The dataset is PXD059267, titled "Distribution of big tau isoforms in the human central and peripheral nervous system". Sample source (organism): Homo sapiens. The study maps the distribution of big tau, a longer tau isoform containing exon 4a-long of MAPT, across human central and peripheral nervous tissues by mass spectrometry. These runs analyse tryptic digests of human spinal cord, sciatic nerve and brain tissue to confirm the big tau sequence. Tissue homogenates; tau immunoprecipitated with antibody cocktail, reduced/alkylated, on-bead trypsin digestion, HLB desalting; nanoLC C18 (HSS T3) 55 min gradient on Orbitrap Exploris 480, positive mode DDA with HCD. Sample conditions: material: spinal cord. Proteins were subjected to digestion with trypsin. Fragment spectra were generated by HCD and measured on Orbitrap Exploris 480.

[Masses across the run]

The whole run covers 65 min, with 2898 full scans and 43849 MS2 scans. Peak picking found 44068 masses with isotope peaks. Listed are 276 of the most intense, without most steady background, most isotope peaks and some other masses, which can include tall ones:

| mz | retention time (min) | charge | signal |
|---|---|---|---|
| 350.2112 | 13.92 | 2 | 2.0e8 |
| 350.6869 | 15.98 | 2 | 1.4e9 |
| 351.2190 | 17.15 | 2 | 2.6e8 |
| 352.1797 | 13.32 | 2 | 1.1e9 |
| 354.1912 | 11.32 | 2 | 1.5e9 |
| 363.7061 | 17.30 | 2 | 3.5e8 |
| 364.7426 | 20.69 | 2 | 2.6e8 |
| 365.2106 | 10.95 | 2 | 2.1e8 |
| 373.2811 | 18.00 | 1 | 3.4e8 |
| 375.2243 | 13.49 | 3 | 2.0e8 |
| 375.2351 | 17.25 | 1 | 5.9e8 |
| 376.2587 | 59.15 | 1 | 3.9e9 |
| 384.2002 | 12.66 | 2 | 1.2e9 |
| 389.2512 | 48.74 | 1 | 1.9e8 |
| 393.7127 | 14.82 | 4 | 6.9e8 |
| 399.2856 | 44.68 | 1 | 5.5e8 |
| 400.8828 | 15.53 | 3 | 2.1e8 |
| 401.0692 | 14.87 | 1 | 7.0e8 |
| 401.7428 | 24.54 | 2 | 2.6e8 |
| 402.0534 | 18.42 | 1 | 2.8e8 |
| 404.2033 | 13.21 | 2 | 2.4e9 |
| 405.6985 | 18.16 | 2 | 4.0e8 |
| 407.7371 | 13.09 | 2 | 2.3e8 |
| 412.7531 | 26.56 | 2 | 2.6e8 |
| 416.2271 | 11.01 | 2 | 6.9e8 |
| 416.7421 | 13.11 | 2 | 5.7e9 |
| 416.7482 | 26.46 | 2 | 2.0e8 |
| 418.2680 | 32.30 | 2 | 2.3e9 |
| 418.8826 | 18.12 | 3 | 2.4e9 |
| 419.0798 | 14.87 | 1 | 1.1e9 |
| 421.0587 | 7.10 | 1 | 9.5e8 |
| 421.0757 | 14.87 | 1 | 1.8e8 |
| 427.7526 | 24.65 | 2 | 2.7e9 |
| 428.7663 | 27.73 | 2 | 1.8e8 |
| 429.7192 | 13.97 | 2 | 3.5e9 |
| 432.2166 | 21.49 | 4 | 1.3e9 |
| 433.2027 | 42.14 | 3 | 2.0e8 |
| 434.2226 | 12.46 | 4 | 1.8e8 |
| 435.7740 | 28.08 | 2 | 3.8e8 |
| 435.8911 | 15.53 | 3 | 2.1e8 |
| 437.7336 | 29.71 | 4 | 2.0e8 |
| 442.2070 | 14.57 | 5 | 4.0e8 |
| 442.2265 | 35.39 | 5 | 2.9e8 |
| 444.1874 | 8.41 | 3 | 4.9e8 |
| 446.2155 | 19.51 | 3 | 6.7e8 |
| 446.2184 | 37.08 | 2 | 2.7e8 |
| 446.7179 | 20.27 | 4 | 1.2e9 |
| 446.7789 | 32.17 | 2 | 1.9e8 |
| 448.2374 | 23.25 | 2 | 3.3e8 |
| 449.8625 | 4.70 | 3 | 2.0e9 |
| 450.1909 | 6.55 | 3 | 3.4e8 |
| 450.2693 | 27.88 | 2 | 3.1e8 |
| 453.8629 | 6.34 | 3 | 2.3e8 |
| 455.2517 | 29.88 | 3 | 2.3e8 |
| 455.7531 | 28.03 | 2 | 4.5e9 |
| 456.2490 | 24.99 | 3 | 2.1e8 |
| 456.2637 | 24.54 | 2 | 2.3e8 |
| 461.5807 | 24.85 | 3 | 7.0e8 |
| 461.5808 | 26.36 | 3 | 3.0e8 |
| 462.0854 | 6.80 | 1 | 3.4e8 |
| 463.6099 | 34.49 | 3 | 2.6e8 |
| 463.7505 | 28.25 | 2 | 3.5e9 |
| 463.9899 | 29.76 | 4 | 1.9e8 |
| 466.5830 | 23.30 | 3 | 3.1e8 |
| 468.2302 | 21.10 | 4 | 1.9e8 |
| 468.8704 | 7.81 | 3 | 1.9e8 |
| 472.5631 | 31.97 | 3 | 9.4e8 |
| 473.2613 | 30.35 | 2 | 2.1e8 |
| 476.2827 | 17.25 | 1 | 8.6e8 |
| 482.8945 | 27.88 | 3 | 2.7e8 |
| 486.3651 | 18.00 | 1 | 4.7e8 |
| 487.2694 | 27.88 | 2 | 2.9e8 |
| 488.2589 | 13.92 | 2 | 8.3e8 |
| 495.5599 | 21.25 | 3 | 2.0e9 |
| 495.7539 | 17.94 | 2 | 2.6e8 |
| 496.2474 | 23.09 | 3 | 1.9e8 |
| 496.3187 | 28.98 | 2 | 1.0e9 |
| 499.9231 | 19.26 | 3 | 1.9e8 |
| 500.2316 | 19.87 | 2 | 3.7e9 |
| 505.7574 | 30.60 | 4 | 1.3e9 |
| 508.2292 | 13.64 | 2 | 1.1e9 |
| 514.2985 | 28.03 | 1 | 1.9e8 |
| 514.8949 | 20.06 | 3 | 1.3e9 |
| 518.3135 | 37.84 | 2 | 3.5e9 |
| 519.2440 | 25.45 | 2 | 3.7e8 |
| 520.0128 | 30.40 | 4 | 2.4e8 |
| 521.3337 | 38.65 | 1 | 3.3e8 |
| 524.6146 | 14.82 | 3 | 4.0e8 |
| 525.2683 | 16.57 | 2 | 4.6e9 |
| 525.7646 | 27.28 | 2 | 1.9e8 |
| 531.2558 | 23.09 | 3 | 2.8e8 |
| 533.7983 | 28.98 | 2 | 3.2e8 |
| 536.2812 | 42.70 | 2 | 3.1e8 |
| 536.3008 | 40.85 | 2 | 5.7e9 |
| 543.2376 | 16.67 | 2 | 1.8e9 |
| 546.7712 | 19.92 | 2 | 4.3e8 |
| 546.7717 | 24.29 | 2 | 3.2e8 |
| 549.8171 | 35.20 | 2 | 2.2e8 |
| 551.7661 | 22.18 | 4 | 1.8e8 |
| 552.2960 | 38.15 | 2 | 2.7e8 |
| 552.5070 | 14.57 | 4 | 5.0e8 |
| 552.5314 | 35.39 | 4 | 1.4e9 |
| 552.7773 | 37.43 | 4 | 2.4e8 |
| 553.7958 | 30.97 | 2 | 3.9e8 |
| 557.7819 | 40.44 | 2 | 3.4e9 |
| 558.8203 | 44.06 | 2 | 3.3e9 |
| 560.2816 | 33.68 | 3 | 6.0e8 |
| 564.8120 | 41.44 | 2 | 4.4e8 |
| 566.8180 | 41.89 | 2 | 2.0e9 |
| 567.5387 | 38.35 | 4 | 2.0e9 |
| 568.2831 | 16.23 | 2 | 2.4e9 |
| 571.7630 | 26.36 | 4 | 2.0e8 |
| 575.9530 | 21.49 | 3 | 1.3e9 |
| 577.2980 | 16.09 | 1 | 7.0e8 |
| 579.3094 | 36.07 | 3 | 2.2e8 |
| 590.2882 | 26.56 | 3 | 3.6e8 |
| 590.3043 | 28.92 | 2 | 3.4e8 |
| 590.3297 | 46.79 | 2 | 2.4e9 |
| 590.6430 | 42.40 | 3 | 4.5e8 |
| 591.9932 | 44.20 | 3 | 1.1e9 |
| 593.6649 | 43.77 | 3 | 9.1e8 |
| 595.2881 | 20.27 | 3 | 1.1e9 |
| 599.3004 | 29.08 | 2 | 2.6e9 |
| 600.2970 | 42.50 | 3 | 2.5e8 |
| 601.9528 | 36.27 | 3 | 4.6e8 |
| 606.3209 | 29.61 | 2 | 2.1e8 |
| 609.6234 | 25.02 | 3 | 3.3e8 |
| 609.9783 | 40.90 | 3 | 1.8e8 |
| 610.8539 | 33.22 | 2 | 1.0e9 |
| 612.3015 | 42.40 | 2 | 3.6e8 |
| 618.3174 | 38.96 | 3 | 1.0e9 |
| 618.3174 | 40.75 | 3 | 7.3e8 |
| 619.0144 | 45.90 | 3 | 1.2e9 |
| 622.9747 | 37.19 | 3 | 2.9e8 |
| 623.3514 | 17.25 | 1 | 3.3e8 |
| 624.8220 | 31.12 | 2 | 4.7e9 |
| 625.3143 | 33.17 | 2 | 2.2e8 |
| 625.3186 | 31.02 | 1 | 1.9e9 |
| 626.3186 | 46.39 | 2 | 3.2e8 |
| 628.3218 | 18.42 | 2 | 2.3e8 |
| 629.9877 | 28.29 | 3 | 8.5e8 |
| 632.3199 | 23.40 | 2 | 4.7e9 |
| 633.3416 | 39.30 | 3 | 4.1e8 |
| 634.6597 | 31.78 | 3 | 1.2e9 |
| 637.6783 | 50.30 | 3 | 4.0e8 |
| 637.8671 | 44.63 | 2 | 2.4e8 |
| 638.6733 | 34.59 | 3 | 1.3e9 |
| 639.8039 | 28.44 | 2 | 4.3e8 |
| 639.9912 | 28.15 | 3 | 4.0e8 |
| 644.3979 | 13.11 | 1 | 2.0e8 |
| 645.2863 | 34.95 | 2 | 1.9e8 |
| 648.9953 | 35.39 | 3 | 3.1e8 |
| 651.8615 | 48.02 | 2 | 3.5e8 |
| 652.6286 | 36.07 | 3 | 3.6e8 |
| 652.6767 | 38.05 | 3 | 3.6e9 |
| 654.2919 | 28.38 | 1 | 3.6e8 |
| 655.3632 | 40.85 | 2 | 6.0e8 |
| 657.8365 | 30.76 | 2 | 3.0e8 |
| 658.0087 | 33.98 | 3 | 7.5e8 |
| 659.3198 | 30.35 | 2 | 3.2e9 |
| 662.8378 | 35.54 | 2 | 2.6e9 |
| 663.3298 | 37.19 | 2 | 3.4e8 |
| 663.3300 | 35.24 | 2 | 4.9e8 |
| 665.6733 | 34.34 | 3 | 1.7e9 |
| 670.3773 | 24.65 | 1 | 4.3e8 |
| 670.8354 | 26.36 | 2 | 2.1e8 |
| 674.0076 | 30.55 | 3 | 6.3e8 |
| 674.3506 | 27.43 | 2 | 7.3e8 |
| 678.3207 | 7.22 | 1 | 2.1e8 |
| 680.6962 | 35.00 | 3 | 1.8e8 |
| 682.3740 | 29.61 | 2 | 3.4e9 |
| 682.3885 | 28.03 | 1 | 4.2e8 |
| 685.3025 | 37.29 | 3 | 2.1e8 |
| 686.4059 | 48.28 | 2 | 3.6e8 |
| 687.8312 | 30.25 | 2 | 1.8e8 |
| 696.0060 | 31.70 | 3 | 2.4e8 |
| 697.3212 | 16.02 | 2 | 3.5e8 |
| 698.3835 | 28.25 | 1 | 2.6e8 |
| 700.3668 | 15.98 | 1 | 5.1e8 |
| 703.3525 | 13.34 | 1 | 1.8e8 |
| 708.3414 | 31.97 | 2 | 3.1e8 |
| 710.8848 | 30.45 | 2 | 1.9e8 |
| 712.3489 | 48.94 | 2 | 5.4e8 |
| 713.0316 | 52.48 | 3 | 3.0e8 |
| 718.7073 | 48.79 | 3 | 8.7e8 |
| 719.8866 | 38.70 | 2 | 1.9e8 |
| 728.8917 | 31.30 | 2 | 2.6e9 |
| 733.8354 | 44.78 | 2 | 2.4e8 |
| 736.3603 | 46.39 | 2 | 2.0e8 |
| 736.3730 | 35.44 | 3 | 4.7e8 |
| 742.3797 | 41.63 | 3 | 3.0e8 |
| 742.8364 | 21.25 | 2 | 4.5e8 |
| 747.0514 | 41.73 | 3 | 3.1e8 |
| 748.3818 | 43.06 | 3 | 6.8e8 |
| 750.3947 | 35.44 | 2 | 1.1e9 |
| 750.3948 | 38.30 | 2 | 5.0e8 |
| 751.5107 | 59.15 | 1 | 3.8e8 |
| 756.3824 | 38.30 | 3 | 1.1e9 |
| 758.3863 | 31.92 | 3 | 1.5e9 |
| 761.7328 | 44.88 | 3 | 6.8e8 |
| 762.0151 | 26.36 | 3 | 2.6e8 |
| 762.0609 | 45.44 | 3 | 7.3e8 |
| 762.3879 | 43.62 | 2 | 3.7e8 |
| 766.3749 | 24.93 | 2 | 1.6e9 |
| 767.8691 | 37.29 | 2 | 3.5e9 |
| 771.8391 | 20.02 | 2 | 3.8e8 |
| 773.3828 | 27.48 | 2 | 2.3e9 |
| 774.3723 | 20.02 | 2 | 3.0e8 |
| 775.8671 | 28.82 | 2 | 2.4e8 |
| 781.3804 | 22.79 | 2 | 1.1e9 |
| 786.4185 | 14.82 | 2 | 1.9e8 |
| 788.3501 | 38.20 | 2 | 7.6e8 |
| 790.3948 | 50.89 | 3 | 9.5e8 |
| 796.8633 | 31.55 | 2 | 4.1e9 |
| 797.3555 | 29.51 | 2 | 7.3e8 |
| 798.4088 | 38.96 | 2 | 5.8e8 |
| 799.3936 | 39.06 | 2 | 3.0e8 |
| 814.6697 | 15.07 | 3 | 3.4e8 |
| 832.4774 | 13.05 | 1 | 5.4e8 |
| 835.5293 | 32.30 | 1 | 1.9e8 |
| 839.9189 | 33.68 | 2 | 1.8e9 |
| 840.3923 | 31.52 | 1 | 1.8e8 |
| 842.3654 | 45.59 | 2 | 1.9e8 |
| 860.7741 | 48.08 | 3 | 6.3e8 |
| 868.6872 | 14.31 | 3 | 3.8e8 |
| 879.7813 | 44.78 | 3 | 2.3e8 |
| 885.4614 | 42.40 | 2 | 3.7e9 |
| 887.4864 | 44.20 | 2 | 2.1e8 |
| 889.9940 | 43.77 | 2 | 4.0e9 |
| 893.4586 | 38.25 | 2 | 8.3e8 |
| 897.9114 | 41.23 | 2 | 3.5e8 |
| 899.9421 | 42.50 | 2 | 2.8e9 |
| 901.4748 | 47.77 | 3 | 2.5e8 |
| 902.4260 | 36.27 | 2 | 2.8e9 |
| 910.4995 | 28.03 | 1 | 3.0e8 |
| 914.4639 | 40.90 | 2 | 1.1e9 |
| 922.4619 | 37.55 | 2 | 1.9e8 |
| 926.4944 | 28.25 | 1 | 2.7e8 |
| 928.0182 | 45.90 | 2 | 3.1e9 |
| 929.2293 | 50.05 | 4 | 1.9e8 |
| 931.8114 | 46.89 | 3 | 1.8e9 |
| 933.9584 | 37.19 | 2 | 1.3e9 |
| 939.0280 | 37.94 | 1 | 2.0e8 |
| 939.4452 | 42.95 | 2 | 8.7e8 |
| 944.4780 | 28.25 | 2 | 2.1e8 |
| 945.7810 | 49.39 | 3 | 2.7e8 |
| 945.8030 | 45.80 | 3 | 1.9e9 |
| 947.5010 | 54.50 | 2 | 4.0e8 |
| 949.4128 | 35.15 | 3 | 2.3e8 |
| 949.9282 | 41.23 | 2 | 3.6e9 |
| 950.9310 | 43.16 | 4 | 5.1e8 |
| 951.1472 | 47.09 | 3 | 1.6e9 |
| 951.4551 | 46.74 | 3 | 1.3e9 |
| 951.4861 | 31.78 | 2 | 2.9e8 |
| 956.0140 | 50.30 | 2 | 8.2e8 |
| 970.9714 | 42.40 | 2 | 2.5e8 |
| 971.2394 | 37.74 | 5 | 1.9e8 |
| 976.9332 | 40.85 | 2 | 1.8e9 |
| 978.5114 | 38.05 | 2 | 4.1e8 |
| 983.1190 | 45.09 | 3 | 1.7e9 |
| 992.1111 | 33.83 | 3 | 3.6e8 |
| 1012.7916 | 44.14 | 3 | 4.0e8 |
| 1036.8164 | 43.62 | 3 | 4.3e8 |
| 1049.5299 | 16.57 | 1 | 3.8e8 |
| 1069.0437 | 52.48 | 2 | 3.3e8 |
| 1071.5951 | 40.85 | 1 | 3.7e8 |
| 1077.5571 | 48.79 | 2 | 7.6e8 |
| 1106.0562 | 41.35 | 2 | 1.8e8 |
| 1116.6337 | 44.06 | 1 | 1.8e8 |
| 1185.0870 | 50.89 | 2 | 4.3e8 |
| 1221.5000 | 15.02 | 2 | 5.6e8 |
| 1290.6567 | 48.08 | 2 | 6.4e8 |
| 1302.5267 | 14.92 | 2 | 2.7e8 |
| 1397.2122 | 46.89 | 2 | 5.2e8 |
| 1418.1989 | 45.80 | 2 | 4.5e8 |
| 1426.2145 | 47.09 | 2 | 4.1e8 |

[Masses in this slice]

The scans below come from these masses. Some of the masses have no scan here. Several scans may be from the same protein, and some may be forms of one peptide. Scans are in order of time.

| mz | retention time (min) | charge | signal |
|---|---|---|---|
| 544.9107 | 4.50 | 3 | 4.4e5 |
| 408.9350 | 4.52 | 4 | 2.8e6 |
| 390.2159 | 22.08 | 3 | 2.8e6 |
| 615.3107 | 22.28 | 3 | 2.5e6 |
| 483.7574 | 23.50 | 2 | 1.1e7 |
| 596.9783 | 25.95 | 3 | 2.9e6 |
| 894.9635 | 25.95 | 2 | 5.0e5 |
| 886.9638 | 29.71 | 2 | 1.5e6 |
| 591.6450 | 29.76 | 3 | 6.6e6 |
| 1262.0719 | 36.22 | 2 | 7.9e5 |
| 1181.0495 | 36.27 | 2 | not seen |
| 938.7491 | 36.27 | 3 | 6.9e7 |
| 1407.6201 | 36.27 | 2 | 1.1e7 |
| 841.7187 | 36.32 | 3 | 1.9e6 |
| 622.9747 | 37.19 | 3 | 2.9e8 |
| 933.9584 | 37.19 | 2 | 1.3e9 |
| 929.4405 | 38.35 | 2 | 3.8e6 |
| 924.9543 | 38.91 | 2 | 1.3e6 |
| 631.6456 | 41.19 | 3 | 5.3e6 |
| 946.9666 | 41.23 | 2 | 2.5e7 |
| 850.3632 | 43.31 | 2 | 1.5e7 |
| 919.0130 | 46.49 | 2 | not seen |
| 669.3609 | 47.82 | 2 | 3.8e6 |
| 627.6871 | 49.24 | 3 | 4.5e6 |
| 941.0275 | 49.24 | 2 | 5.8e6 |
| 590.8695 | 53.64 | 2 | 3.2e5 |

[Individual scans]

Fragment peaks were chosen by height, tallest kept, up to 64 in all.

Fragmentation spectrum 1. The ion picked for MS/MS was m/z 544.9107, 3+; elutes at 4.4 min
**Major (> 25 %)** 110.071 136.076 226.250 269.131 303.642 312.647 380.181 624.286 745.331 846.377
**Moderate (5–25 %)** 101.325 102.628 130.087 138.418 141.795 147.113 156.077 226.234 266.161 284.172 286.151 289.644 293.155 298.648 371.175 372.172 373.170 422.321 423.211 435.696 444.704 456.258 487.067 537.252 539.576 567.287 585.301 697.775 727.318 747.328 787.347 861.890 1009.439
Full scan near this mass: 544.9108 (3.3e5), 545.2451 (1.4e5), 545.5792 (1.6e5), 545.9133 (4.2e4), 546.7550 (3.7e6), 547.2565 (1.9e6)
Labelled peaks: 110.071 is imm. H, 130.087 is y1-NH3, 136.076 is imm. Y, 147.113 is y1, 266.161 is y2-H2O, 269.131 is b4(2+), 284.172 is y2, 286.151 is b2, 293.155 is y5(2+), 303.642 is b5-H2O(2+), 312.647 is b5(2+), 373.170 is y6(2+), 423.211 is b3, 435.696 is b7-H2O(2+), 444.704 is b7(2+), 456.258 is y4, 537.252 is b4, 567.287 is y5-H2O, 585.301 is y5, 624.286 is b5, 727.318 is y6-H2O, 745.331 is y6, 787.347 is b6, 846.377 is y7, 1009.439 is y8
Proposed peptides: {"ERHNSYTC[+57.0215]EATHK": 0.99}

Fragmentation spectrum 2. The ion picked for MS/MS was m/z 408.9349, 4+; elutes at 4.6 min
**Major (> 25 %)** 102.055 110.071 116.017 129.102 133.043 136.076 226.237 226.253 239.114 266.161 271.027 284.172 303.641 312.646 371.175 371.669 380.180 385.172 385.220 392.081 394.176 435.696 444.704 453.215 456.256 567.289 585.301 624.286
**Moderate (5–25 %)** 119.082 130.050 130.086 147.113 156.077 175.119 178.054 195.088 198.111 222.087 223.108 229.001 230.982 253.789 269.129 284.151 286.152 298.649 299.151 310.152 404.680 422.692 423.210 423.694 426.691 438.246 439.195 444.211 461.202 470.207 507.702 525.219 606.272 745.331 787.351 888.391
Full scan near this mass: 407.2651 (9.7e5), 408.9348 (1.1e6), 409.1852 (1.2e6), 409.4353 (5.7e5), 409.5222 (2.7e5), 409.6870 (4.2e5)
The same neutral mass as scan 1, in a different charge state and at about the same time. Recurring here: that scan's b5(2+), b6, b7(2+), y1, y2, y4, y5 and y6.
Labelled peaks: 102.055 is a1, 110.071 is imm. H, 129.102 is y1-H2O, 130.086 is y1-NH3, 133.043 is imm. C(cam), 136.076 is imm. Y, 147.113 is y1, 239.114 is internal TH, 266.161 is y2-H2O, 269.129 is b4(2+), 284.151 is y5-H2O(2+), 284.172 is y2, 286.152 is b2, 303.641 is b5-H2O(2+), 310.152 is internal ATH, 312.646 is b5(2+), 385.172 is b6-H2O(2+), 385.220 is y3, 394.176 is b6(2+), 404.680 is parent-NH3(4+), 423.210 is b3, 423.694 is y7(2+), 435.696 is b7-H2O(2+), 438.246 is y4-H2O, 439.195 is internal EATH, 444.704 is b7(2+), 456.256 is y4, 567.289 is y5-H2O, 585.301 is y5, 606.272 is b5-H2O, 624.286 is b5, 745.331 is y6, 787.351 is b6, 888.391 is b7
Proposed peptides: {"ERHNSYTC[+57.0215]EATHK": 0.99}

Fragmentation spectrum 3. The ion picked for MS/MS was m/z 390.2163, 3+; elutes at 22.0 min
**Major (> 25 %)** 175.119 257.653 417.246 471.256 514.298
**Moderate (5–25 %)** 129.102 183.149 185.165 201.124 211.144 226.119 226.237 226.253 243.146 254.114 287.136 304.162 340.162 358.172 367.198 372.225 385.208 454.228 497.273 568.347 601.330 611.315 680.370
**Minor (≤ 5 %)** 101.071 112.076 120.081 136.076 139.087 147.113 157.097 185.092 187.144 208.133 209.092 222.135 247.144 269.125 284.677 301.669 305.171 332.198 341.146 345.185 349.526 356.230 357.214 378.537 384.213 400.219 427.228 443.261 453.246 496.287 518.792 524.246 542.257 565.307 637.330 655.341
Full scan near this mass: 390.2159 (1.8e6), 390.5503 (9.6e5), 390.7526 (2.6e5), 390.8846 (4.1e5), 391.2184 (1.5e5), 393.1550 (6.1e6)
Labelled peaks: 157.097 is internal PS-CO, 175.119 is y1, 183.149 is internal LP-CO, 185.092 is internal PS, 211.144 is internal LP, 226.119 is b2-NH3, 243.146 is b2, 257.653 is y4(2+), 287.136 is y2-NH3, 304.162 is y2, 340.162 is b3-H2O, 341.146 is b3-NH3, 357.214 is internal KDL, 358.172 is b3, 384.213 is parent-H2O(3+), 400.219 is y3-NH3, 417.246 is y3, 443.261 is a4, 453.246 is b4-H2O, 454.228 is b4-NH3, 471.256 is b4, 496.287 is y4-H2O, 497.273 is y4-NH3, 514.298 is y4, 518.792 is y9-H2O(2+), 601.330 is y5, 637.330 is b6-H2O, 655.341 is b6, 680.370 is y6-H2O
Proposed peptides: {"NKDLPSPIER": 0.99}

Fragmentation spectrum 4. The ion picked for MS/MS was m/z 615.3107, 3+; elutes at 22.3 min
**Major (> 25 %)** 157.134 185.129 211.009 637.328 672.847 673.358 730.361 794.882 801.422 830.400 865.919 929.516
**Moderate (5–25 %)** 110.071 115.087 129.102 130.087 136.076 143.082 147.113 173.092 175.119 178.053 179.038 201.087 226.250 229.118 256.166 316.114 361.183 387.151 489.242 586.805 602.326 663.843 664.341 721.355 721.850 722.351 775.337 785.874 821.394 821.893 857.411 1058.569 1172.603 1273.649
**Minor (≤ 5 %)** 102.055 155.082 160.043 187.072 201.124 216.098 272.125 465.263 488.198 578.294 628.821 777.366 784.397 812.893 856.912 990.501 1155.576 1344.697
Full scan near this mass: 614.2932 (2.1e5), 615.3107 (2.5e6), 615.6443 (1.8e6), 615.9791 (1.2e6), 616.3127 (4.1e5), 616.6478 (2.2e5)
Labelled peaks: 102.055 is imm. E, 115.087 is internal AA-CO, 143.082 is internal AA, 155.082 is internal AT-H2O, 157.134 is a2, 173.092 is internal AT, 175.119 is y1, 185.129 is b2, 187.072 is internal DA, 201.087 is internal AE, 216.098 is internal TN, 256.166 is b3, 272.125 is internal AAE, 316.114 is internal AED, 361.183 is y3, 387.151 is internal AAED, 465.263 is y8(2+), 489.242 is y4, 578.294 is y10-NH3(2+), 586.805 is y10(2+), 602.326 is y5, 628.821 is y11-NH3(2+), 637.328 is y11(2+), 663.843 is y12-H2O(2+), 664.341 is y12-NH3(2+), 672.847 is y12(2+), 673.358 is y6, 721.355 is y13-H2O(2+), 721.850 is y13-NH3(2+), 722.351 is y13-NH3(2+) M+1, 730.361 is y13(2+), 784.397 is y7-NH3, 785.874 is y14-H2O(2+), 794.882 is y14(2+), 801.422 is y7, 821.394 is y15-H2O(2+), 821.893 is y15-NH3(2+), 830.400 is y15(2+), 856.912 is y16-H2O(2+), 857.411 is y16-NH3(2+), 865.919 is y16(2+), 929.516 is y8, 1155.576 is y10-NH3, 1172.603 is y10, 1273.649 is y11, 1344.697 is y12
Proposed peptides: {"LAAEDATNEKQALQGER": 0.99}
From: Neurofilament light polypeptide (NEFL, P07196)

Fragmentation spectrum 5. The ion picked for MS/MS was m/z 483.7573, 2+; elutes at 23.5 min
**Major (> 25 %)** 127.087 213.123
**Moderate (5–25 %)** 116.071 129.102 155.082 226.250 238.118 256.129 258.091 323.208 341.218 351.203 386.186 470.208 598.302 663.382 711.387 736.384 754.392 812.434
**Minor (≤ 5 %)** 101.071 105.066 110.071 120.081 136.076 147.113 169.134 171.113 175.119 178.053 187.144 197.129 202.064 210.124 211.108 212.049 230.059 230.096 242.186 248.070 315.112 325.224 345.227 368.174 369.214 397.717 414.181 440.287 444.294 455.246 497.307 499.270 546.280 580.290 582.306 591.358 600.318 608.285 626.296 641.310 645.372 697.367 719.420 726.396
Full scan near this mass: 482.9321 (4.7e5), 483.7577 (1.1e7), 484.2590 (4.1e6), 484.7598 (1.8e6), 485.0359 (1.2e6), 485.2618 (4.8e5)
Labelled peaks: 116.071 is y1, 127.087 is a2, 155.082 is b2, 213.123 is y2, 230.096 is internal PC[+57.0215]-CO, 238.118 is b3-H2O, 242.186 is internal IK, 256.129 is b3, 258.091 is internal PC[+57.0215], 341.218 is a4, 351.203 is b4-H2O, 369.214 is b4, 386.186 is internal KPC[+57.0215], 397.717 is y7-H2O(2+), 440.287 is internal PTIK, 455.246 is y8(2+), 470.208 is y4, 497.307 is b5, 499.270 is internal IKPC[+57.0215], 598.302 is y5, 697.367 is internal PTIKPC[+57.0215], 711.387 is y6, 726.396 is a7, 736.384 is b7-H2O, 754.392 is b7, 812.434 is y7
Proposed peptides: {"GPTIKPC[+57.0215]PP": 0.99}

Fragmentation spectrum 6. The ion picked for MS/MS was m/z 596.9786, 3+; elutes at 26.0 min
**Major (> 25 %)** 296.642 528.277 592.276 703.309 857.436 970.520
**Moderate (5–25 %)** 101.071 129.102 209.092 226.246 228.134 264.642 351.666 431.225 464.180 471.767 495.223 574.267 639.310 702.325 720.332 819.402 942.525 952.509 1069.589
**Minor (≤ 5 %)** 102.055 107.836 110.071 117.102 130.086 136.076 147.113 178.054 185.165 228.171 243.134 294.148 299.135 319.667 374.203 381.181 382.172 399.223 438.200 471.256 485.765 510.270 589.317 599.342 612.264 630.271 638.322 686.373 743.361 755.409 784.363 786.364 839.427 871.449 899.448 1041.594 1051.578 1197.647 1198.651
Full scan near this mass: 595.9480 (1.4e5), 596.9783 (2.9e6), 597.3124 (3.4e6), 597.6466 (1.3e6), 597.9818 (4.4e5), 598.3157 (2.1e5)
Labelled peaks: 101.071 is imm. Q, 102.055 is imm. E, 129.102 is y1-H2O, 130.086 is y1-NH3, 147.113 is y1, 228.134 is internal VQ, 228.171 is b2, 243.134 is internal LE, 264.642 is y6-CH4SO(2+), 294.148 is y2, 296.642 is y6(2+), 299.135 is internal PGGS, 351.666 is y7-H2O(2+), 374.203 is y4-CH4SO, 381.181 is y3, 431.225 is y5-CH4SO, 438.200 is y4, 485.765 is b10(2+), 495.223 is y5, 528.277 is y6-CH4SO, 574.267 is y6-H2O, 592.276 is y6, 599.342 is b5, 686.373 is b6, 702.325 is y7-H2O, 703.309 is y7-NH3, 720.332 is y7, 755.409 is y8-CH4SO, 819.402 is y8, 839.427 is b9-H2O, 857.436 is b9, 942.525 is a10, 952.509 is b10-H2O, 970.520 is b10, 1041.594 is a11, 1051.578 is b11-H2O, 1069.589 is b11, 1197.647 is b12, 1198.651 is b12 M+1
Proposed peptides: {"VKLEESGGGLVQPGGSM[+15.9949]K": 0.99}

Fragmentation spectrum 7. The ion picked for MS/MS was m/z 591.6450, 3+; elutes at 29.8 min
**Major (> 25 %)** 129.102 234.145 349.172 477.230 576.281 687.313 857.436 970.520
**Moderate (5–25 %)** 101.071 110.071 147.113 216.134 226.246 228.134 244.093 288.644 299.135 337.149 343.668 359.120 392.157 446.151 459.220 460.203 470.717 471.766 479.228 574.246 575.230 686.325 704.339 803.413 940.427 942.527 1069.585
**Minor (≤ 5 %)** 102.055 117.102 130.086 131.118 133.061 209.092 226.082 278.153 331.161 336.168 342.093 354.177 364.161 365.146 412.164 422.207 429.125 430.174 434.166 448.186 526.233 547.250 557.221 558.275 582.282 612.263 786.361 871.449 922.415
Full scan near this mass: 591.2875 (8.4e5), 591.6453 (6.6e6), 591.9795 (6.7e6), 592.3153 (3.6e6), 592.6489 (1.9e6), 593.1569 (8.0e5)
Relative to scan 6, the neutral mass is about 16.00 Da lighter. Recurring here: that scan's b9, b10, b11 and y1. Moved by the same mass, divided by the ion's charge: scan 6's y2 to 278.153, y4 to 422.207, y5 to 479.228, y6 to 576.281, y6(2+) to 288.644.
Labelled peaks: 101.071 is imm. Q, 102.055 is imm. E, 129.102 is y1-H2O, 130.086 is y1-NH3, 147.113 is y1, 228.134 is internal GGL, 278.153 is y2, 288.644 is y6(2+), 299.135 is internal PGGS, 343.668 is y7-H2O(2+), 422.207 is y4, 430.174 is internal PGGSM, 479.228 is y5, 558.275 is y6-H2O, 576.281 is y6, 686.325 is y7-H2O, 687.313 is y7-NH3, 704.339 is y7, 803.413 is y8, 857.436 is b9, 942.527 is a10, 970.520 is b10, 1069.585 is b11
Proposed peptides: {"VKLEESGGGLVQPGGSMK": 0.90}

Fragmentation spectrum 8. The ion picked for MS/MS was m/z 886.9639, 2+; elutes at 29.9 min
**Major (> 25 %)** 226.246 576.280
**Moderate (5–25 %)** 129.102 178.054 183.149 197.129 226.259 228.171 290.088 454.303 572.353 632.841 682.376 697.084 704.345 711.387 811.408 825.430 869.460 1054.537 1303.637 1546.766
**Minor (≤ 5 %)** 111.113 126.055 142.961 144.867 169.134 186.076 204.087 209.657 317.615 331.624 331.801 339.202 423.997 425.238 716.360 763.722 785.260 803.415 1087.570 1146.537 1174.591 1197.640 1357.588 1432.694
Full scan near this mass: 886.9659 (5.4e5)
The same neutral mass as scan 7, at another charge and at about the same time. Recurring here: that scan's y6, y7 and y8.
Labelled peaks: 129.102 is y1-H2O, 228.171 is b2, 576.280 is y6, 704.345 is y7, 803.415 is y8, 1087.570 is y12, 1174.591 is y13, 1197.640 is b12, 1303.637 is y14, 1432.694 is y15
Proposed peptides: {"VKLEESGGGLVQPGGSMK": 0.90}

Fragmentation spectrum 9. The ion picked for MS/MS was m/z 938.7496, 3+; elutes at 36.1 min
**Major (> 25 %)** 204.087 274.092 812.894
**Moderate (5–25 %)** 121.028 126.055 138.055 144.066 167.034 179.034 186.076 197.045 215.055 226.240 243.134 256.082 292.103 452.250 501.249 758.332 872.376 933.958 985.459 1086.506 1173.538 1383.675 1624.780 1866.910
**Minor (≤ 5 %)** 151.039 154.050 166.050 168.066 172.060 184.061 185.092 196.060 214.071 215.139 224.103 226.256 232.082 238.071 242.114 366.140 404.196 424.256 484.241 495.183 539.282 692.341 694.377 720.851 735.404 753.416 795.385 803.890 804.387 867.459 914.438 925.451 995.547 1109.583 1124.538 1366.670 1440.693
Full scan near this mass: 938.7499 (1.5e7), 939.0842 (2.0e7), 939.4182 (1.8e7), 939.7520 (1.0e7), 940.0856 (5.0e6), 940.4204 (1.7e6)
Labelled peaks: 138.055 is HexNAc fragment, 144.066 is HexNAc fragment, 168.066 is HexNAc-2H2O, 185.092 is internal PS, 186.076 is HexNAc-H2O, 204.087 is HexNAc, 215.139 is a2, 224.103 is internal PSG-H2O, 242.114 is internal PSG, 243.134 is b2, 274.092 is NeuAc-H2O, 292.103 is NeuAc, 366.140 is HexHexNAc, 404.196 is y3, 452.250 is internal PSGPI, 484.241 is b5, 501.249 is y4, 539.282 is internal PSGPIS, 692.341 is y12(2+), 694.377 is b7, 720.851 is y13(2+), 758.332 is y6, 803.890 is y15-H2O(2+), 804.387 is y15-NH3(2+), 812.894 is y15(2+), 872.376 is y7, 933.958 is Y0(2+), 985.459 is y8, 995.547 is b10, 1086.506 is y9, 1109.583 is b11, 1173.538 is y10, 1366.670 is b13, 1383.675 is y12, 1440.693 is y13, 1624.780 is y15, 1866.910 is Y0
Proposed peptides: {"LEPSGPISTINPC[+57.0215]PPC[+57.0215]K + O-linked sugar of composition HexNAc1Hex1NeuAc2 (+947.323 Da) (site open)": 0.90}

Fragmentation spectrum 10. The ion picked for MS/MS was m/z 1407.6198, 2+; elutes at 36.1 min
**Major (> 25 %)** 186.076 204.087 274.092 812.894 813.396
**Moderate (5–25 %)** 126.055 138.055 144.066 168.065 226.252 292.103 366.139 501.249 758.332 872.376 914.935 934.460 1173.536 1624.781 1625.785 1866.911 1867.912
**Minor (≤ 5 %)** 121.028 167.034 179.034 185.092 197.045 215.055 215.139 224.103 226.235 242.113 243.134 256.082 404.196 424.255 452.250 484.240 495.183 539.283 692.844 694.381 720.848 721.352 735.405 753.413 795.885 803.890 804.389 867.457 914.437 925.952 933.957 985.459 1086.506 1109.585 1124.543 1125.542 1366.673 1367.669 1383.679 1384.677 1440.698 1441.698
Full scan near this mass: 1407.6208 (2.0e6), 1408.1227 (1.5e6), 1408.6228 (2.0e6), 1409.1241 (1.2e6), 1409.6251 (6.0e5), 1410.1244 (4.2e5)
Labelled peaks: 138.055 is HexNAc fragment, 144.066 is HexNAc fragment, 168.065 is HexNAc-2H2O, 185.092 is internal PS, 186.076 is HexNAc-H2O, 204.087 is HexNAc, 215.139 is a2, 224.103 is internal PSG-H2O, 242.113 is internal PSG, 243.134 is b2, 274.092 is NeuAc-H2O, 292.103 is NeuAc, 366.139 is HexHexNAc, 404.196 is y3, 452.250 is internal PSGPI, 484.240 is b5, 501.249 is y4, 539.283 is internal PSGPIS, 694.381 is b7, 720.848 is y13(2+), 721.352 is y13(2+) M+1, 758.332 is y6, 803.890 is y15-H2O(2+), 804.389 is y15-NH3(2+), 812.894 is y15(2+), 813.396 is y15(2+) M+1, 872.376 is y7, 933.957 is Y0(2+), 985.459 is y8, 1086.506 is y9, 1109.585 is b11, 1173.536 is y10, 1366.673 is b13, 1367.669 is b13 M+1, 1383.679 is y12, 1384.677 is y12 M+1, 1440.698 is y13, 1624.781 is y15, 1625.785 is y15 M+1, 1866.911 is Y0
Proposed peptides: {"LEPSGPISTINPC[+57.0215]PPC[+57.0215]K and O-linked sugar of composition HexNAc1Hex1NeuAc2 (+947.323 Da), position not fixed by the fragments": 0.90}

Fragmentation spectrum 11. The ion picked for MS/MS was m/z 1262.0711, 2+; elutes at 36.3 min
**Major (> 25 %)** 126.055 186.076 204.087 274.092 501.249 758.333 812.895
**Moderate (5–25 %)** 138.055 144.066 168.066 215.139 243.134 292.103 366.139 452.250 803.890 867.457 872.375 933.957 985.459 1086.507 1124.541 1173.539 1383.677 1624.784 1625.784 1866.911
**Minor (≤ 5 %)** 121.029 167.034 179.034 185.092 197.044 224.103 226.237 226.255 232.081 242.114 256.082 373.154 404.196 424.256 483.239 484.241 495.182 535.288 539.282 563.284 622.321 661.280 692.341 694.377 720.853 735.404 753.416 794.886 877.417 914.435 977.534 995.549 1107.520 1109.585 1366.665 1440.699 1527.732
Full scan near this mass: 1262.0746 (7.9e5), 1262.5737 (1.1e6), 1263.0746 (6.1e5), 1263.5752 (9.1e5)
Labelled peaks: 138.055 is HexNAc fragment, 144.066 is HexNAc fragment, 168.066 is HexNAc-2H2O, 185.092 is internal PS, 186.076 is HexNAc-H2O, 204.087 is HexNAc, 215.139 is a2, 224.103 is internal PSG-H2O, 242.114 is internal PSG, 243.134 is b2, 274.092 is NeuAc-H2O, 292.103 is NeuAc, 366.139 is HexHexNAc, 404.196 is y3, 452.250 is internal PSGPI, 483.239 is y4-H2O, 484.241 is b5, 501.249 is y4, 539.282 is internal PSGPIS, 563.284 is b6-H2O, 661.280 is y5, 692.341 is y12(2+), 694.377 is b7, 720.853 is y13(2+), 758.333 is y6, 803.890 is y15-H2O(2+), 812.895 is y15(2+), 872.375 is y7, 877.417 is y16(2+), 933.957 is Y0(2+), 977.534 is b10-H2O, 985.459 is y8, 995.549 is b10, 1086.507 is y9, 1109.585 is b11, 1173.539 is y10, 1366.665 is b13, 1383.677 is y12, 1440.699 is y13, 1527.732 is y14, 1624.784 is y15, 1625.784 is y15 M+1, 1866.911 is Y0
Proposed peptides: {"LEPSGPISTINPC[+57.0215]PPC[+57.0215]K with O-linked sugar of composition HexNAc1Hex1NeuAc1 (+656.228 Da) (unlocalised)": 0.90}

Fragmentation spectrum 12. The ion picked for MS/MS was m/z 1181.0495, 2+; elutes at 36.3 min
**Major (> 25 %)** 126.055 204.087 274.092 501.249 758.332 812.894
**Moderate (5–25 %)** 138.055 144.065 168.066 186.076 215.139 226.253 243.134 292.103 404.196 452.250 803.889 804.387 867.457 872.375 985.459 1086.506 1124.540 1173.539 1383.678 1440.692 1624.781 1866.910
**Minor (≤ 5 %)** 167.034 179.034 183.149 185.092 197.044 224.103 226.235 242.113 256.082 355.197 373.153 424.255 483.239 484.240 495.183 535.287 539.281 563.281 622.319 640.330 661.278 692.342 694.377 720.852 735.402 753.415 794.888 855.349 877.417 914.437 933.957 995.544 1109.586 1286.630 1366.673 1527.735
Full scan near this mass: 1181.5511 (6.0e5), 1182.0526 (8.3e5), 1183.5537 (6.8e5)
Labelled peaks: 138.055 is HexNAc fragment, 144.065 is HexNAc fragment, 168.066 is HexNAc-2H2O, 185.092 is internal PS, 186.076 is HexNAc-H2O, 204.087 is HexNAc, 215.139 is a2, 224.103 is internal PSG-H2O, 242.113 is internal PSG, 243.134 is b2, 274.092 is NeuAc-H2O, 292.103 is NeuAc, 355.197 is internal SGPI, 404.196 is y3, 452.250 is internal PSGPI, 483.239 is y4-H2O, 484.240 is b5, 501.249 is y4, 539.281 is internal PSGPIS, 563.281 is b6-H2O, 661.278 is y5, 692.342 is y12(2+), 694.377 is b7, 720.852 is y13(2+), 758.332 is y6, 803.889 is y15-H2O(2+), 804.387 is y15-NH3(2+), 812.894 is y15(2+), 855.349 is y7-NH3, 872.375 is y7, 877.417 is y16(2+), 933.957 is Y0(2+), 985.459 is y8, 995.544 is b10, 1086.506 is y9, 1109.586 is b11, 1173.539 is y10, 1286.630 is y11, 1366.673 is b13, 1383.678 is y12, 1440.692 is y13, 1527.735 is y14, 1624.781 is y15, 1866.910 is Y0
Proposed peptides: {"LEPSGPISTINPC[+57.0215]PPC[+57.0215]K + O-linked sugar of composition HexNAc1NeuAc1 (+494.175 Da) (site open)": 0.90}

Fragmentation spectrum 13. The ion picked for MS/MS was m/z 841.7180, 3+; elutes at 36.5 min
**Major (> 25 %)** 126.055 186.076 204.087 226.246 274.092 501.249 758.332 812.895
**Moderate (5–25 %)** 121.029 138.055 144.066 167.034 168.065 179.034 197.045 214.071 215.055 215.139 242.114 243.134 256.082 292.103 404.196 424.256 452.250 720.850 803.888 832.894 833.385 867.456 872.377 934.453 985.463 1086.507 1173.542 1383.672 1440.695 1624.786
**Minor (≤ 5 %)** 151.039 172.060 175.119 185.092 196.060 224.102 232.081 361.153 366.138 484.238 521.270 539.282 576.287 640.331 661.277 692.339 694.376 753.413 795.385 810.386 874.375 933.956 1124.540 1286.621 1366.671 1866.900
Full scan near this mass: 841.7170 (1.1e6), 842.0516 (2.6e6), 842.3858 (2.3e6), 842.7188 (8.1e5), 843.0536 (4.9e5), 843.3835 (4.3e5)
Labelled peaks: 138.055 is HexNAc fragment, 144.066 is HexNAc fragment, 168.065 is HexNAc-2H2O, 185.092 is internal PS, 186.076 is HexNAc-H2O, 204.087 is HexNAc, 215.139 is a2, 224.102 is internal PSG-H2O, 242.114 is internal PSG, 243.134 is b2, 274.092 is NeuAc-H2O, 292.103 is NeuAc, 366.138 is HexHexNAc, 404.196 is y3, 452.250 is internal PSGPI, 484.238 is b5, 501.249 is y4, 539.282 is internal PSGPIS, 661.277 is y5, 692.339 is y12(2+), 694.376 is b7, 720.850 is y13(2+), 758.332 is y6, 803.888 is y15-H2O(2+), 812.895 is y15(2+), 872.377 is y7, 933.956 is Y0(2+), 934.453 is Y0(2+) M+1, 985.463 is y8, 1086.507 is y9, 1173.542 is y10, 1286.621 is y11, 1366.671 is b13, 1383.672 is y12, 1440.695 is y13, 1624.786 is y15, 1866.900 is Y0
Proposed peptides: {"LEPSGPISTINPC[+57.0215]PPC[+57.0215]K + O-linked sugar of composition HexNAc1Hex1NeuAc1 (+656.228 Da) (site open)": 0.90}

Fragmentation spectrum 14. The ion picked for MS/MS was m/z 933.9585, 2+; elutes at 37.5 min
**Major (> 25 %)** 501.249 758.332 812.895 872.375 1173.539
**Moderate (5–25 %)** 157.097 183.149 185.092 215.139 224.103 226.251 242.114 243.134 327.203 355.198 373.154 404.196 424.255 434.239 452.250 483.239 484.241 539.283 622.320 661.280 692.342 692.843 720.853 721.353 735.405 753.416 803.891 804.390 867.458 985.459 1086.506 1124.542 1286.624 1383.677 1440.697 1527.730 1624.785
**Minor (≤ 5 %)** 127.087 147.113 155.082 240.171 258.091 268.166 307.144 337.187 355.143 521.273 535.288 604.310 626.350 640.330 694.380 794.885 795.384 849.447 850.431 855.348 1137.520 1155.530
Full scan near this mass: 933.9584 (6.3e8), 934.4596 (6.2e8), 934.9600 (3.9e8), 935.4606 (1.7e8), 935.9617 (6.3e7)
Labelled peaks: 127.087 is internal GP-CO, 147.113 is y1, 155.082 is internal GP, 157.097 is internal PS-CO, 185.092 is internal PS, 215.139 is a2, 224.103 is internal PSG-H2O, 242.114 is internal PSG, 243.134 is b2, 258.091 is internal PC[+57.0215], 268.166 is internal GPI, 307.144 is y2, 355.143 is internal PC[+57.0215]P, 355.198 is internal SGPI, 404.196 is y3, 452.250 is internal PSGPI, 483.239 is y4-H2O, 484.241 is b5, 501.249 is y4, 539.283 is internal PSGPIS, 626.350 is internal PISTIN, 661.280 is y5, 692.342 is y12(2+), 692.843 is y12(2+) M+1, 694.380 is b7, 720.853 is y13(2+), 721.353 is y13(2+) M+1, 758.332 is y6, 803.891 is y15-H2O(2+), 804.390 is y15-H2O(2+) M+1, 812.895 is y15(2+), 855.348 is y7-NH3, 872.375 is y7, 985.459 is y8, 1086.506 is y9, 1155.530 is y10-H2O, 1173.539 is y10, 1286.624 is y11, 1383.677 is y12, 1440.697 is y13, 1527.730 is y14, 1624.785 is y15
Proposed peptides: {"LEPSGPISTINPC[+57.0215]PPC[+57.0215]K": 0.99}

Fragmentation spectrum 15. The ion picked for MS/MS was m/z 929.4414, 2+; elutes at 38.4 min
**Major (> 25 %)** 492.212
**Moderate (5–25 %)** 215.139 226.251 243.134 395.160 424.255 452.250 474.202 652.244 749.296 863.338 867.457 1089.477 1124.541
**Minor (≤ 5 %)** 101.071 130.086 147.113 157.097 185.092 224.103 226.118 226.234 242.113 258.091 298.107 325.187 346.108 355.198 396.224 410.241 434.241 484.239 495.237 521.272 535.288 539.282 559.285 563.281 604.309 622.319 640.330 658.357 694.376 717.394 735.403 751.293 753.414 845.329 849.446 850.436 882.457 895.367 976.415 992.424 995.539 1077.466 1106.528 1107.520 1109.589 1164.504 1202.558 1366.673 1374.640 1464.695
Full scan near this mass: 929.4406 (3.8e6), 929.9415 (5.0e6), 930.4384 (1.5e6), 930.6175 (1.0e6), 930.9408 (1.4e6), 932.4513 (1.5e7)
Relative to scan 14, the neutral mass is about 9.03 Da lighter. Shared peaks include that scan's b2, b5, b7 and y1. Moved by the same mass: scan 14's y2 to 298.107, y3 to 395.160, y4 to 492.212, y5 to 652.244, y6 to 749.296.
Labelled peaks: 130.086 is y1-NH3, 147.113 is y1, 157.097 is internal PS-CO, 185.092 is internal PS, 215.139 is a2, 224.103 is internal PSG-H2O, 242.113 is internal PSG, 243.134 is b2, 258.091 is internal PC[+57.0215], 298.107 is y2, 325.187 is internal INP, 346.108 is internal PPC[+47.9847], 355.198 is internal SGPI, 395.160 is y3, 452.250 is internal PSGPI, 474.202 is y4-H2O, 484.239 is b5, 492.212 is y4, 539.282 is internal PSGPIS, 563.281 is b6-H2O, 652.244 is y5, 694.376 is b7, 749.296 is y6, 863.338 is y7, 882.457 is b9, 976.415 is y8, 995.539 is b10, 1077.466 is y9, 1109.589 is b11, 1164.504 is y10, 1366.673 is b13, 1374.640 is y12
Proposed peptides: {"LEPSGPISTINPC[+57.0215]PPC[+47.9847]K": 0.90}

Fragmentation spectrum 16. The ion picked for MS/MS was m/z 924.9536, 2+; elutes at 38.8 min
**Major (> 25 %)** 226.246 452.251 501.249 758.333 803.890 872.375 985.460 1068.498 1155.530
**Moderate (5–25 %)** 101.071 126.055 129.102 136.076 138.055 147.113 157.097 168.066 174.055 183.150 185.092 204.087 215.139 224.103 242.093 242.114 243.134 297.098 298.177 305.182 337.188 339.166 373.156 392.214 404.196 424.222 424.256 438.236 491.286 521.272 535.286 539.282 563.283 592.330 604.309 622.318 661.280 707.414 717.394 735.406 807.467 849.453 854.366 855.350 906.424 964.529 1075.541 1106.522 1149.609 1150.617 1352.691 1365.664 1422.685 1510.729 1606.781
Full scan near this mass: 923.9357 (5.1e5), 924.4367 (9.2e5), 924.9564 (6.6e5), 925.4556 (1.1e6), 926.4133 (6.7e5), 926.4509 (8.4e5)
Compared with scan 14, this peptide measures about 18.01 Da lighter. The peaks in common include scan 14's b2, y1, y3, y4, y5, y6, y7 and y8. Moved by the same mass: that scan's y9 to 1068.498, y10 to 1155.530, y12 to 1365.664, y13 to 1422.685, y15 to 1606.781.
Labelled peaks: 129.102 is y1-H2O, 147.113 is y1, 157.097 is internal PS-CO, 185.092 is internal PS, 215.139 is a2, 224.103 is internal PSG-H2O, 242.114 is internal PSG, 243.134 is b2, 298.177 is internal PIS, 339.166 is internal PSGP, 404.196 is y3, 452.251 is internal PSGPI, 501.249 is y4, 539.282 is internal PSGPIS, 563.283 is b6-H2O, 661.280 is y5, 758.333 is y6, 803.890 is y15(2+), 855.350 is y7-NH3, 872.375 is y7, 985.460 is y8, 1068.498 is y9, 1155.530 is y10, 1365.664 is y12, 1422.685 is y13, 1606.781 is y15
Proposed peptides: {"LEPSGPIST[-18.0106]INPC[+57.0215]PPC[+57.0215]K": 0.90}

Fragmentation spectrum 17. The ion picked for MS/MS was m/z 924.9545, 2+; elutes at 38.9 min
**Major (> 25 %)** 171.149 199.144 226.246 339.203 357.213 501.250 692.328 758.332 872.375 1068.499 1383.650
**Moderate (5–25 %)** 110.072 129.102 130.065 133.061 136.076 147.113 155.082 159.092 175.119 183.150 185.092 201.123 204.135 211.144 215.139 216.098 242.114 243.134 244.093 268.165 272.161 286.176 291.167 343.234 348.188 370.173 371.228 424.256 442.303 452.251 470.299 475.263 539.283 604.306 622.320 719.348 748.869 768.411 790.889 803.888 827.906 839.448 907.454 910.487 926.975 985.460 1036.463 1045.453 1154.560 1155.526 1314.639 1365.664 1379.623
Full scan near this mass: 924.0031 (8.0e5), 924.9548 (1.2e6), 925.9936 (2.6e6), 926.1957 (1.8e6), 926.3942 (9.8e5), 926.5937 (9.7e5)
Same neutral mass and time as scan 16, whose y4, y6, y7, y8, y9, y10, y12 and y15(2+) are here too. So it is probably the same peptide, although on its own this scan gives no match.
Labelled peaks: no ion series assigned
Proposed peptides: no peptide assigned

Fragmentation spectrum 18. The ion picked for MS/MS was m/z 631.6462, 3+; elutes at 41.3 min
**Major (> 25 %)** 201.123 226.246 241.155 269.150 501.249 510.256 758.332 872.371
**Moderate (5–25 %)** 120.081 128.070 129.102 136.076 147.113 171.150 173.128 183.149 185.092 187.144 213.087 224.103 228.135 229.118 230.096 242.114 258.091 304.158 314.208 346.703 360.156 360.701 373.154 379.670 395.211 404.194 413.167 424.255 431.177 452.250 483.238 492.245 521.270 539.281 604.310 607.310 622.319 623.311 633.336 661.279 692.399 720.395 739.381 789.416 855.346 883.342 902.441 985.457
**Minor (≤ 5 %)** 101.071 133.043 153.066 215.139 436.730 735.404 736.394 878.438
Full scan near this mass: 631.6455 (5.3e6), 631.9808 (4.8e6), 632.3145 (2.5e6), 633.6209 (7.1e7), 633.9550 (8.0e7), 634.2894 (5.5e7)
Against scan 14, this peptide measures about 26.01 Da heavier. Shared peaks include that scan's y1, y3, y4, y5, y6, y7 and y8. Shifted by that mass: that scan's b2 to 269.150, b5 to 510.256, b7 to 720.395.
Labelled peaks: 129.102 is y1-H2O, 133.043 is imm. C(cam), 147.113 is y1, 173.128 is internal IS-CO, 185.092 is internal PS, 187.144 is internal TI-CO, 201.123 is internal IS, 215.139 is internal TI, 224.103 is internal PSG-H2O, 228.135 is internal IN, 230.096 is internal PC[+57.0215]-CO, 241.155 is a2, 242.114 is internal PSG, 258.091 is internal PC[+57.0215], 269.150 is b2, 379.670 is y6(2+), 404.194 is y3, 452.250 is internal PSGPI, 483.238 is y4-H2O, 492.245 is b5-H2O, 501.249 is y4, 510.256 is b5, 539.281 is internal PSGPIS, 607.310 is b6, 661.279 is y5, 692.399 is a7, 720.395 is b7, 758.332 is y6, 789.416 is b8-H2O, 855.346 is y7-NH3, 872.371 is y7, 985.457 is y8
Proposed peptides: {"[+26.0157]-LEPSGPISTINPC[+57.0215]PPC[+57.0215]K": 0.85, "none of these": 0.15}

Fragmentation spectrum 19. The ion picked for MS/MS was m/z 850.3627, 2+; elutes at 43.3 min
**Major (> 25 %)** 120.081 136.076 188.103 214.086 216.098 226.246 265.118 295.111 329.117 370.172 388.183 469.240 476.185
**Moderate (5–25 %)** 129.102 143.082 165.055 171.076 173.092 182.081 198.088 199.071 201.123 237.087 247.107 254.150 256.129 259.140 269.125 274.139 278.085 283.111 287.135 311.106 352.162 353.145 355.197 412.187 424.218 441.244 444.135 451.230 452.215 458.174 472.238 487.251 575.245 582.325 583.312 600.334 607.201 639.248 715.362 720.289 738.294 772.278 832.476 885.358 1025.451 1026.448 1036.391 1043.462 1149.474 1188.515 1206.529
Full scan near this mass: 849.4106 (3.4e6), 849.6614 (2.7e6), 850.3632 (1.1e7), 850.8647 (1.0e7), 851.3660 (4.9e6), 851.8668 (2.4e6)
Labelled peaks: 120.081 is imm. F, 136.076 is imm. Y, 173.092 is internal TA, 182.081 is y1, 188.103 is a2, 198.088 is b2-H2O, 199.071 is b2-NH3, 201.123 is internal TV, 216.098 is b2, 256.129 is internal TAT-H2O, 259.140 is a3, 265.118 is y2-CH4SO, 269.125 is b3-H2O, 274.139 is internal TAT, 287.135 is b3, 295.111 is internal FM[+15.9949], 311.106 is y2-H2O, 329.117 is y2, 370.172 is b4-H2O, 388.183 is b4, 412.187 is y3-CH4SO, 458.174 is y3-H2O, 469.240 is b5-H2O, 476.185 is y3, 487.251 is b5, 582.325 is b6-H2O, 583.312 is b6-NH3, 600.334 is b6, 639.248 is y4, 715.362 is b7, 1036.391 is y9-CH4SO, 1043.462 is b11-H2O, 1149.474 is y10-CH4SO, 1206.529 is b12-H2O
Proposed peptides: {"NTATVLDSDGSYFM[+15.9949]Y": 0.99}

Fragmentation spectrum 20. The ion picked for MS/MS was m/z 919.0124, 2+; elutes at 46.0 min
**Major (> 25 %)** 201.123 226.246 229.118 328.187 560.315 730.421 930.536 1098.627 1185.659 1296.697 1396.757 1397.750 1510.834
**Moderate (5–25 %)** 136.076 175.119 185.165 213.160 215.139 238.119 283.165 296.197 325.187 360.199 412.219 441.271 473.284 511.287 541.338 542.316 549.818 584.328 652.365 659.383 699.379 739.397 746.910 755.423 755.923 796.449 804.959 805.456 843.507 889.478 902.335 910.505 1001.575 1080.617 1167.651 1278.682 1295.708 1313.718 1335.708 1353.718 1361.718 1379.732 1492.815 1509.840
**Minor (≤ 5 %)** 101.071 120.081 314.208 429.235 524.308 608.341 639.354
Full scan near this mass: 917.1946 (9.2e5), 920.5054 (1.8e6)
Labelled peaks: 101.071 is imm. Q, 175.119 is y1, 185.165 is internal IV-CO, 201.123 is a2, 213.160 is internal IV, 215.139 is internal LT, 229.118 is b2, 238.119 is internal S[-18.0106]PA, 296.197 is internal VLT-H2O, 314.208 is internal VLT, 328.187 is b3, 360.199 is y3, 412.219 is internal LTQS[-18.0106], 441.271 is b4, 473.284 is y4, 524.308 is b5-H2O, 542.316 is b5, 549.818 is y11(2+), 560.315 is y5, 584.328 is y12(2+), 639.354 is y13-H2O(2+), 652.365 is b6-H2O, 659.383 is y6, 730.421 is y7, 739.397 is b7, 746.910 is y15-NH3(2+), 755.423 is y15(2+), 755.923 is y15(2+) M+1, 796.449 is y16-NH3(2+), 804.959 is y16(2+), 805.456 is y16(2+) M+1, 843.507 is y8, 889.478 is b9-H2O, 910.505 is parent-NH3(2+), 930.536 is y9, 1001.575 is y10, 1080.617 is y11-H2O, 1098.627 is y11, 1167.651 is y12, 1278.682 is y13-NH3, 1295.708 is y13, 1379.732 is y14-NH3, 1396.757 is y14, 1492.815 is y15-NH3, 1509.840 is y15, 1510.834 is y15 M+1
Proposed peptides: {"DIVLTQS[-18.0106]PASLAVSLGQR": 0.85, "none of these": 0.15}

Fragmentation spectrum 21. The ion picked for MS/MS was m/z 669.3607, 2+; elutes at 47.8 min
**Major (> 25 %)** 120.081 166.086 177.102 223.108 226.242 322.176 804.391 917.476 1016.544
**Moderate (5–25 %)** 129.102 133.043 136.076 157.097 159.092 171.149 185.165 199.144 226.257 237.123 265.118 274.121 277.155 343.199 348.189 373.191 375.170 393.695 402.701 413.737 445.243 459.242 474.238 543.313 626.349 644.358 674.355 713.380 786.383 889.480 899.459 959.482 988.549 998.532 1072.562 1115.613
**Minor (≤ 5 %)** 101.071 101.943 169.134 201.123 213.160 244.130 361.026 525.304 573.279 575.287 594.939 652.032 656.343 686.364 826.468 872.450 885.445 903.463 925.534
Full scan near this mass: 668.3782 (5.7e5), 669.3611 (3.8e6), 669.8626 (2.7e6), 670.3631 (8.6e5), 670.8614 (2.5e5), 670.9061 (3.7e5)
Labelled peaks: 120.081 is imm. F, 129.102 is internal VG-CO, 133.043 is imm. C(cam), 157.097 is internal VG, 166.086 is y1, 171.149 is internal VV-CO, 185.165 is internal LV-CO, 199.144 is internal VV, 201.123 is internal SL, 213.160 is internal LV, 223.108 is y2, 244.130 is b2, 274.121 is internal C[+57.0215]L, 322.176 is y3, 343.199 is b3, 373.191 is internal C[+57.0215]LV, 375.170 is internal LTC[+57.0215], 393.695 is b7-H2O(2+), 402.701 is b7(2+), 459.242 is b8(2+), 474.238 is internal TC[+57.0215]LV, 525.304 is b5-H2O, 543.313 is b5, 626.349 is b6-H2O, 644.358 is b6, 786.383 is b7-H2O, 804.391 is b7, 889.480 is a8, 899.459 is b8-H2O, 917.476 is b8, 988.549 is a9, 998.532 is b9-H2O, 1016.544 is b9, 1115.613 is b10
Proposed peptides: {"KDVSLTC[+57.0215]LVVGF": 0.99}

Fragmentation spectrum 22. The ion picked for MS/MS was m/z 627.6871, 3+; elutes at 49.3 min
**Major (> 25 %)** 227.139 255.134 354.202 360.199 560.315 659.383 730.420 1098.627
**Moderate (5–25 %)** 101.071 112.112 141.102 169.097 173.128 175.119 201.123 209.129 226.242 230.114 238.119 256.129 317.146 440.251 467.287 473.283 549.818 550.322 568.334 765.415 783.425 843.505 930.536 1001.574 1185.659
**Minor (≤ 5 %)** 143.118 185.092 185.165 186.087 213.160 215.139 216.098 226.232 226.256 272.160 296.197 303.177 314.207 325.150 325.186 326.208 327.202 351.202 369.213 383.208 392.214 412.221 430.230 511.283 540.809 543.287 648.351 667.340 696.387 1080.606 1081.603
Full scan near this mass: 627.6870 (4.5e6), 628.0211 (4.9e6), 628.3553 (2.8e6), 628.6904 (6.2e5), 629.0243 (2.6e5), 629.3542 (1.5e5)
Compared with scan 20, the neutral mass is about 44.03 Da heavier. Shared peaks include scan 20's y5, y6, y7, y8, y9, y10, y11 and y11(2+). Moved by the same mass: that scan's b7 to 783.425.
Labelled peaks: 101.071 is imm. Q, 141.102 is internal PA-CO, 169.097 is internal PA, 173.128 is internal SL-CO, 175.119 is y1, 185.092 is internal SP, 185.165 is internal IV-CO, 186.087 is internal GQ, 201.123 is internal SL, 213.160 is internal IV, 215.139 is internal LT, 216.098 is internal QS, 227.139 is a2, 230.114 is internal TQ, 238.119 is internal SPA-H2O, 255.134 is b2, 256.129 is internal SPA, 272.160 is internal ASL, 296.197 is internal VLT-H2O, 303.177 is y2, 314.207 is internal VLT, 317.146 is internal TQS, 326.208 is a3, 354.202 is b3, 360.199 is y3, 369.213 is internal PASL, 430.230 is internal LTQS, 440.251 is internal PASLA, 467.287 is b4, 473.283 is y4, 540.809 is y11-H2O(2+), 543.287 is y5-NH3, 549.818 is y11(2+), 550.322 is b5-H2O, 560.315 is y5, 568.334 is b5, 648.351 is y13-H2O(2+), 659.383 is y6, 696.387 is b6, 730.420 is y7, 765.415 is b7-H2O, 783.425 is b7, 843.505 is y8, 930.536 is y9, 1001.574 is y10, 1080.606 is y11-H2O, 1081.603 is y11-NH3, 1098.627 is y11, 1185.659 is y12
Proposed peptides: {"[+26.0157]-DIVLTQSPASLAVSLGQR": 0.85, "none of these": 0.15}

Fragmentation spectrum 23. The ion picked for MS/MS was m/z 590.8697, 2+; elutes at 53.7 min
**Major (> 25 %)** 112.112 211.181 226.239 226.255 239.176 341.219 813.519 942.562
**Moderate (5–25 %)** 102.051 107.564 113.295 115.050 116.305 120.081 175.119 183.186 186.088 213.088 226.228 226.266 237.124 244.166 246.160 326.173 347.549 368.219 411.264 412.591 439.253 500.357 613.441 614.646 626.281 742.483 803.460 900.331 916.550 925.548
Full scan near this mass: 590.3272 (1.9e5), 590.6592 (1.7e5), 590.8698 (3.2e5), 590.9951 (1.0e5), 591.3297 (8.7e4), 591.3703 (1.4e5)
Labelled peaks: 175.119 is y1, 211.181 is a2, 239.176 is b2, 368.219 is b3, 411.264 is a4, 439.253 is b4, 500.357 is y4, 613.441 is y5, 742.483 is y6, 813.519 is y7, 942.562 is y8
Proposed peptides: {"[+26.0157]-VLEAELLVLR": 0.80, "none of these": 0.20}
From: Neurofilament light polypeptide (NEFL, P07196), if the peptide is right

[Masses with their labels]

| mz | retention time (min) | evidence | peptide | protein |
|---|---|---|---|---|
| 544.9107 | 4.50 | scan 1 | ERHNSYTC[+57.0215]EATHK | - |
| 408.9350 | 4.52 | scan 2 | ERHNSYTC[+57.0215]EATHK | - |
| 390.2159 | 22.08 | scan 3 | NKDLPSPIER | - |
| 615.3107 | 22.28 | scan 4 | LAAEDATNEKQALQGER | NEFL |
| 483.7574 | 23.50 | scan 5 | GPTIKPC[+57.0215]PP | - |
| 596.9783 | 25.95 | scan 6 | VKLEESGGGLVQPGGSM[+15.9949]K | - |
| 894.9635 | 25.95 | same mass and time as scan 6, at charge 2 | VKLEESGGGLVQPGGSM[+15.9949]K | - |
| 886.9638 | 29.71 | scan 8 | VKLEESGGGLVQPGGSMK | - |
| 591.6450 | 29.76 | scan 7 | VKLEESGGGLVQPGGSMK | - |
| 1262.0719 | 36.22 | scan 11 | LEPSGPISTINPC[+57.0215]PPC[+57.0215]K, carrying O-linked sugar of composition HexNAc1Hex1NeuAc1 (+656.228 Da) at an undetermined site | - |
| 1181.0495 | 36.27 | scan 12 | LEPSGPISTINPC[+57.0215]PPC[+57.0215]K and O-linked sugar of composition HexNAc1NeuAc1 (+494.175 Da), position not fixed by the fragments | - |
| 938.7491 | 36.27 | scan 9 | LEPSGPISTINPC[+57.0215]PPC[+57.0215]K with O-linked sugar of composition HexNAc1Hex1NeuAc2 (+947.323 Da) (unlocalised) | - |
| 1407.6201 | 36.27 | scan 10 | LEPSGPISTINPC[+57.0215]PPC[+57.0215]K with O-linked sugar of composition HexNAc1Hex1NeuAc2 (+947.323 Da); the site is not settled | - |
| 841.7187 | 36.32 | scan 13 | LEPSGPISTINPC[+57.0215]PPC[+57.0215]K and O-linked sugar of composition HexNAc1Hex1NeuAc1 (+656.228 Da), position not fixed by the fragments | - |
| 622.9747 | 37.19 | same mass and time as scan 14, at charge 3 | LEPSGPISTINPC[+57.0215]PPC[+57.0215]K | - |
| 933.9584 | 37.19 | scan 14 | LEPSGPISTINPC[+57.0215]PPC[+57.0215]K | - |
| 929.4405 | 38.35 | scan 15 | LEPSGPISTINPC[+57.0215]PPC[+47.9847]K | - |
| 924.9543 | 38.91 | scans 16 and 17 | LEPSGPIST[-18.0106]INPC[+57.0215]PPC[+57.0215]K | - |
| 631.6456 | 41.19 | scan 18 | [+26.0157]-LEPSGPISTINPC[+57.0215]PPC[+57.0215]K | - |
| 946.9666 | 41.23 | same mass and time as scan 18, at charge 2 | [+26.0157]-LEPSGPISTINPC[+57.0215]PPC[+57.0215]K | - |
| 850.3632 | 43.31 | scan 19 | NTATVLDSDGSYFM[+15.9949]Y | - |
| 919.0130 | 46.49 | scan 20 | DIVLTQS[-18.0106]PASLAVSLGQR | - |
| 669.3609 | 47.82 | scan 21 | KDVSLTC[+57.0215]LVVGF | - |
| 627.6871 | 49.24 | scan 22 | [+26.0157]-DIVLTQSPASLAVSLGQR | - |
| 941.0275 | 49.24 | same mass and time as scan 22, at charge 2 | [+26.0157]-DIVLTQSPASLAVSLGQR | - |
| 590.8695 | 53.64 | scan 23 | [+26.0157]-VLEAELLVLR (uncertain) | NEFL, if the peptide is right |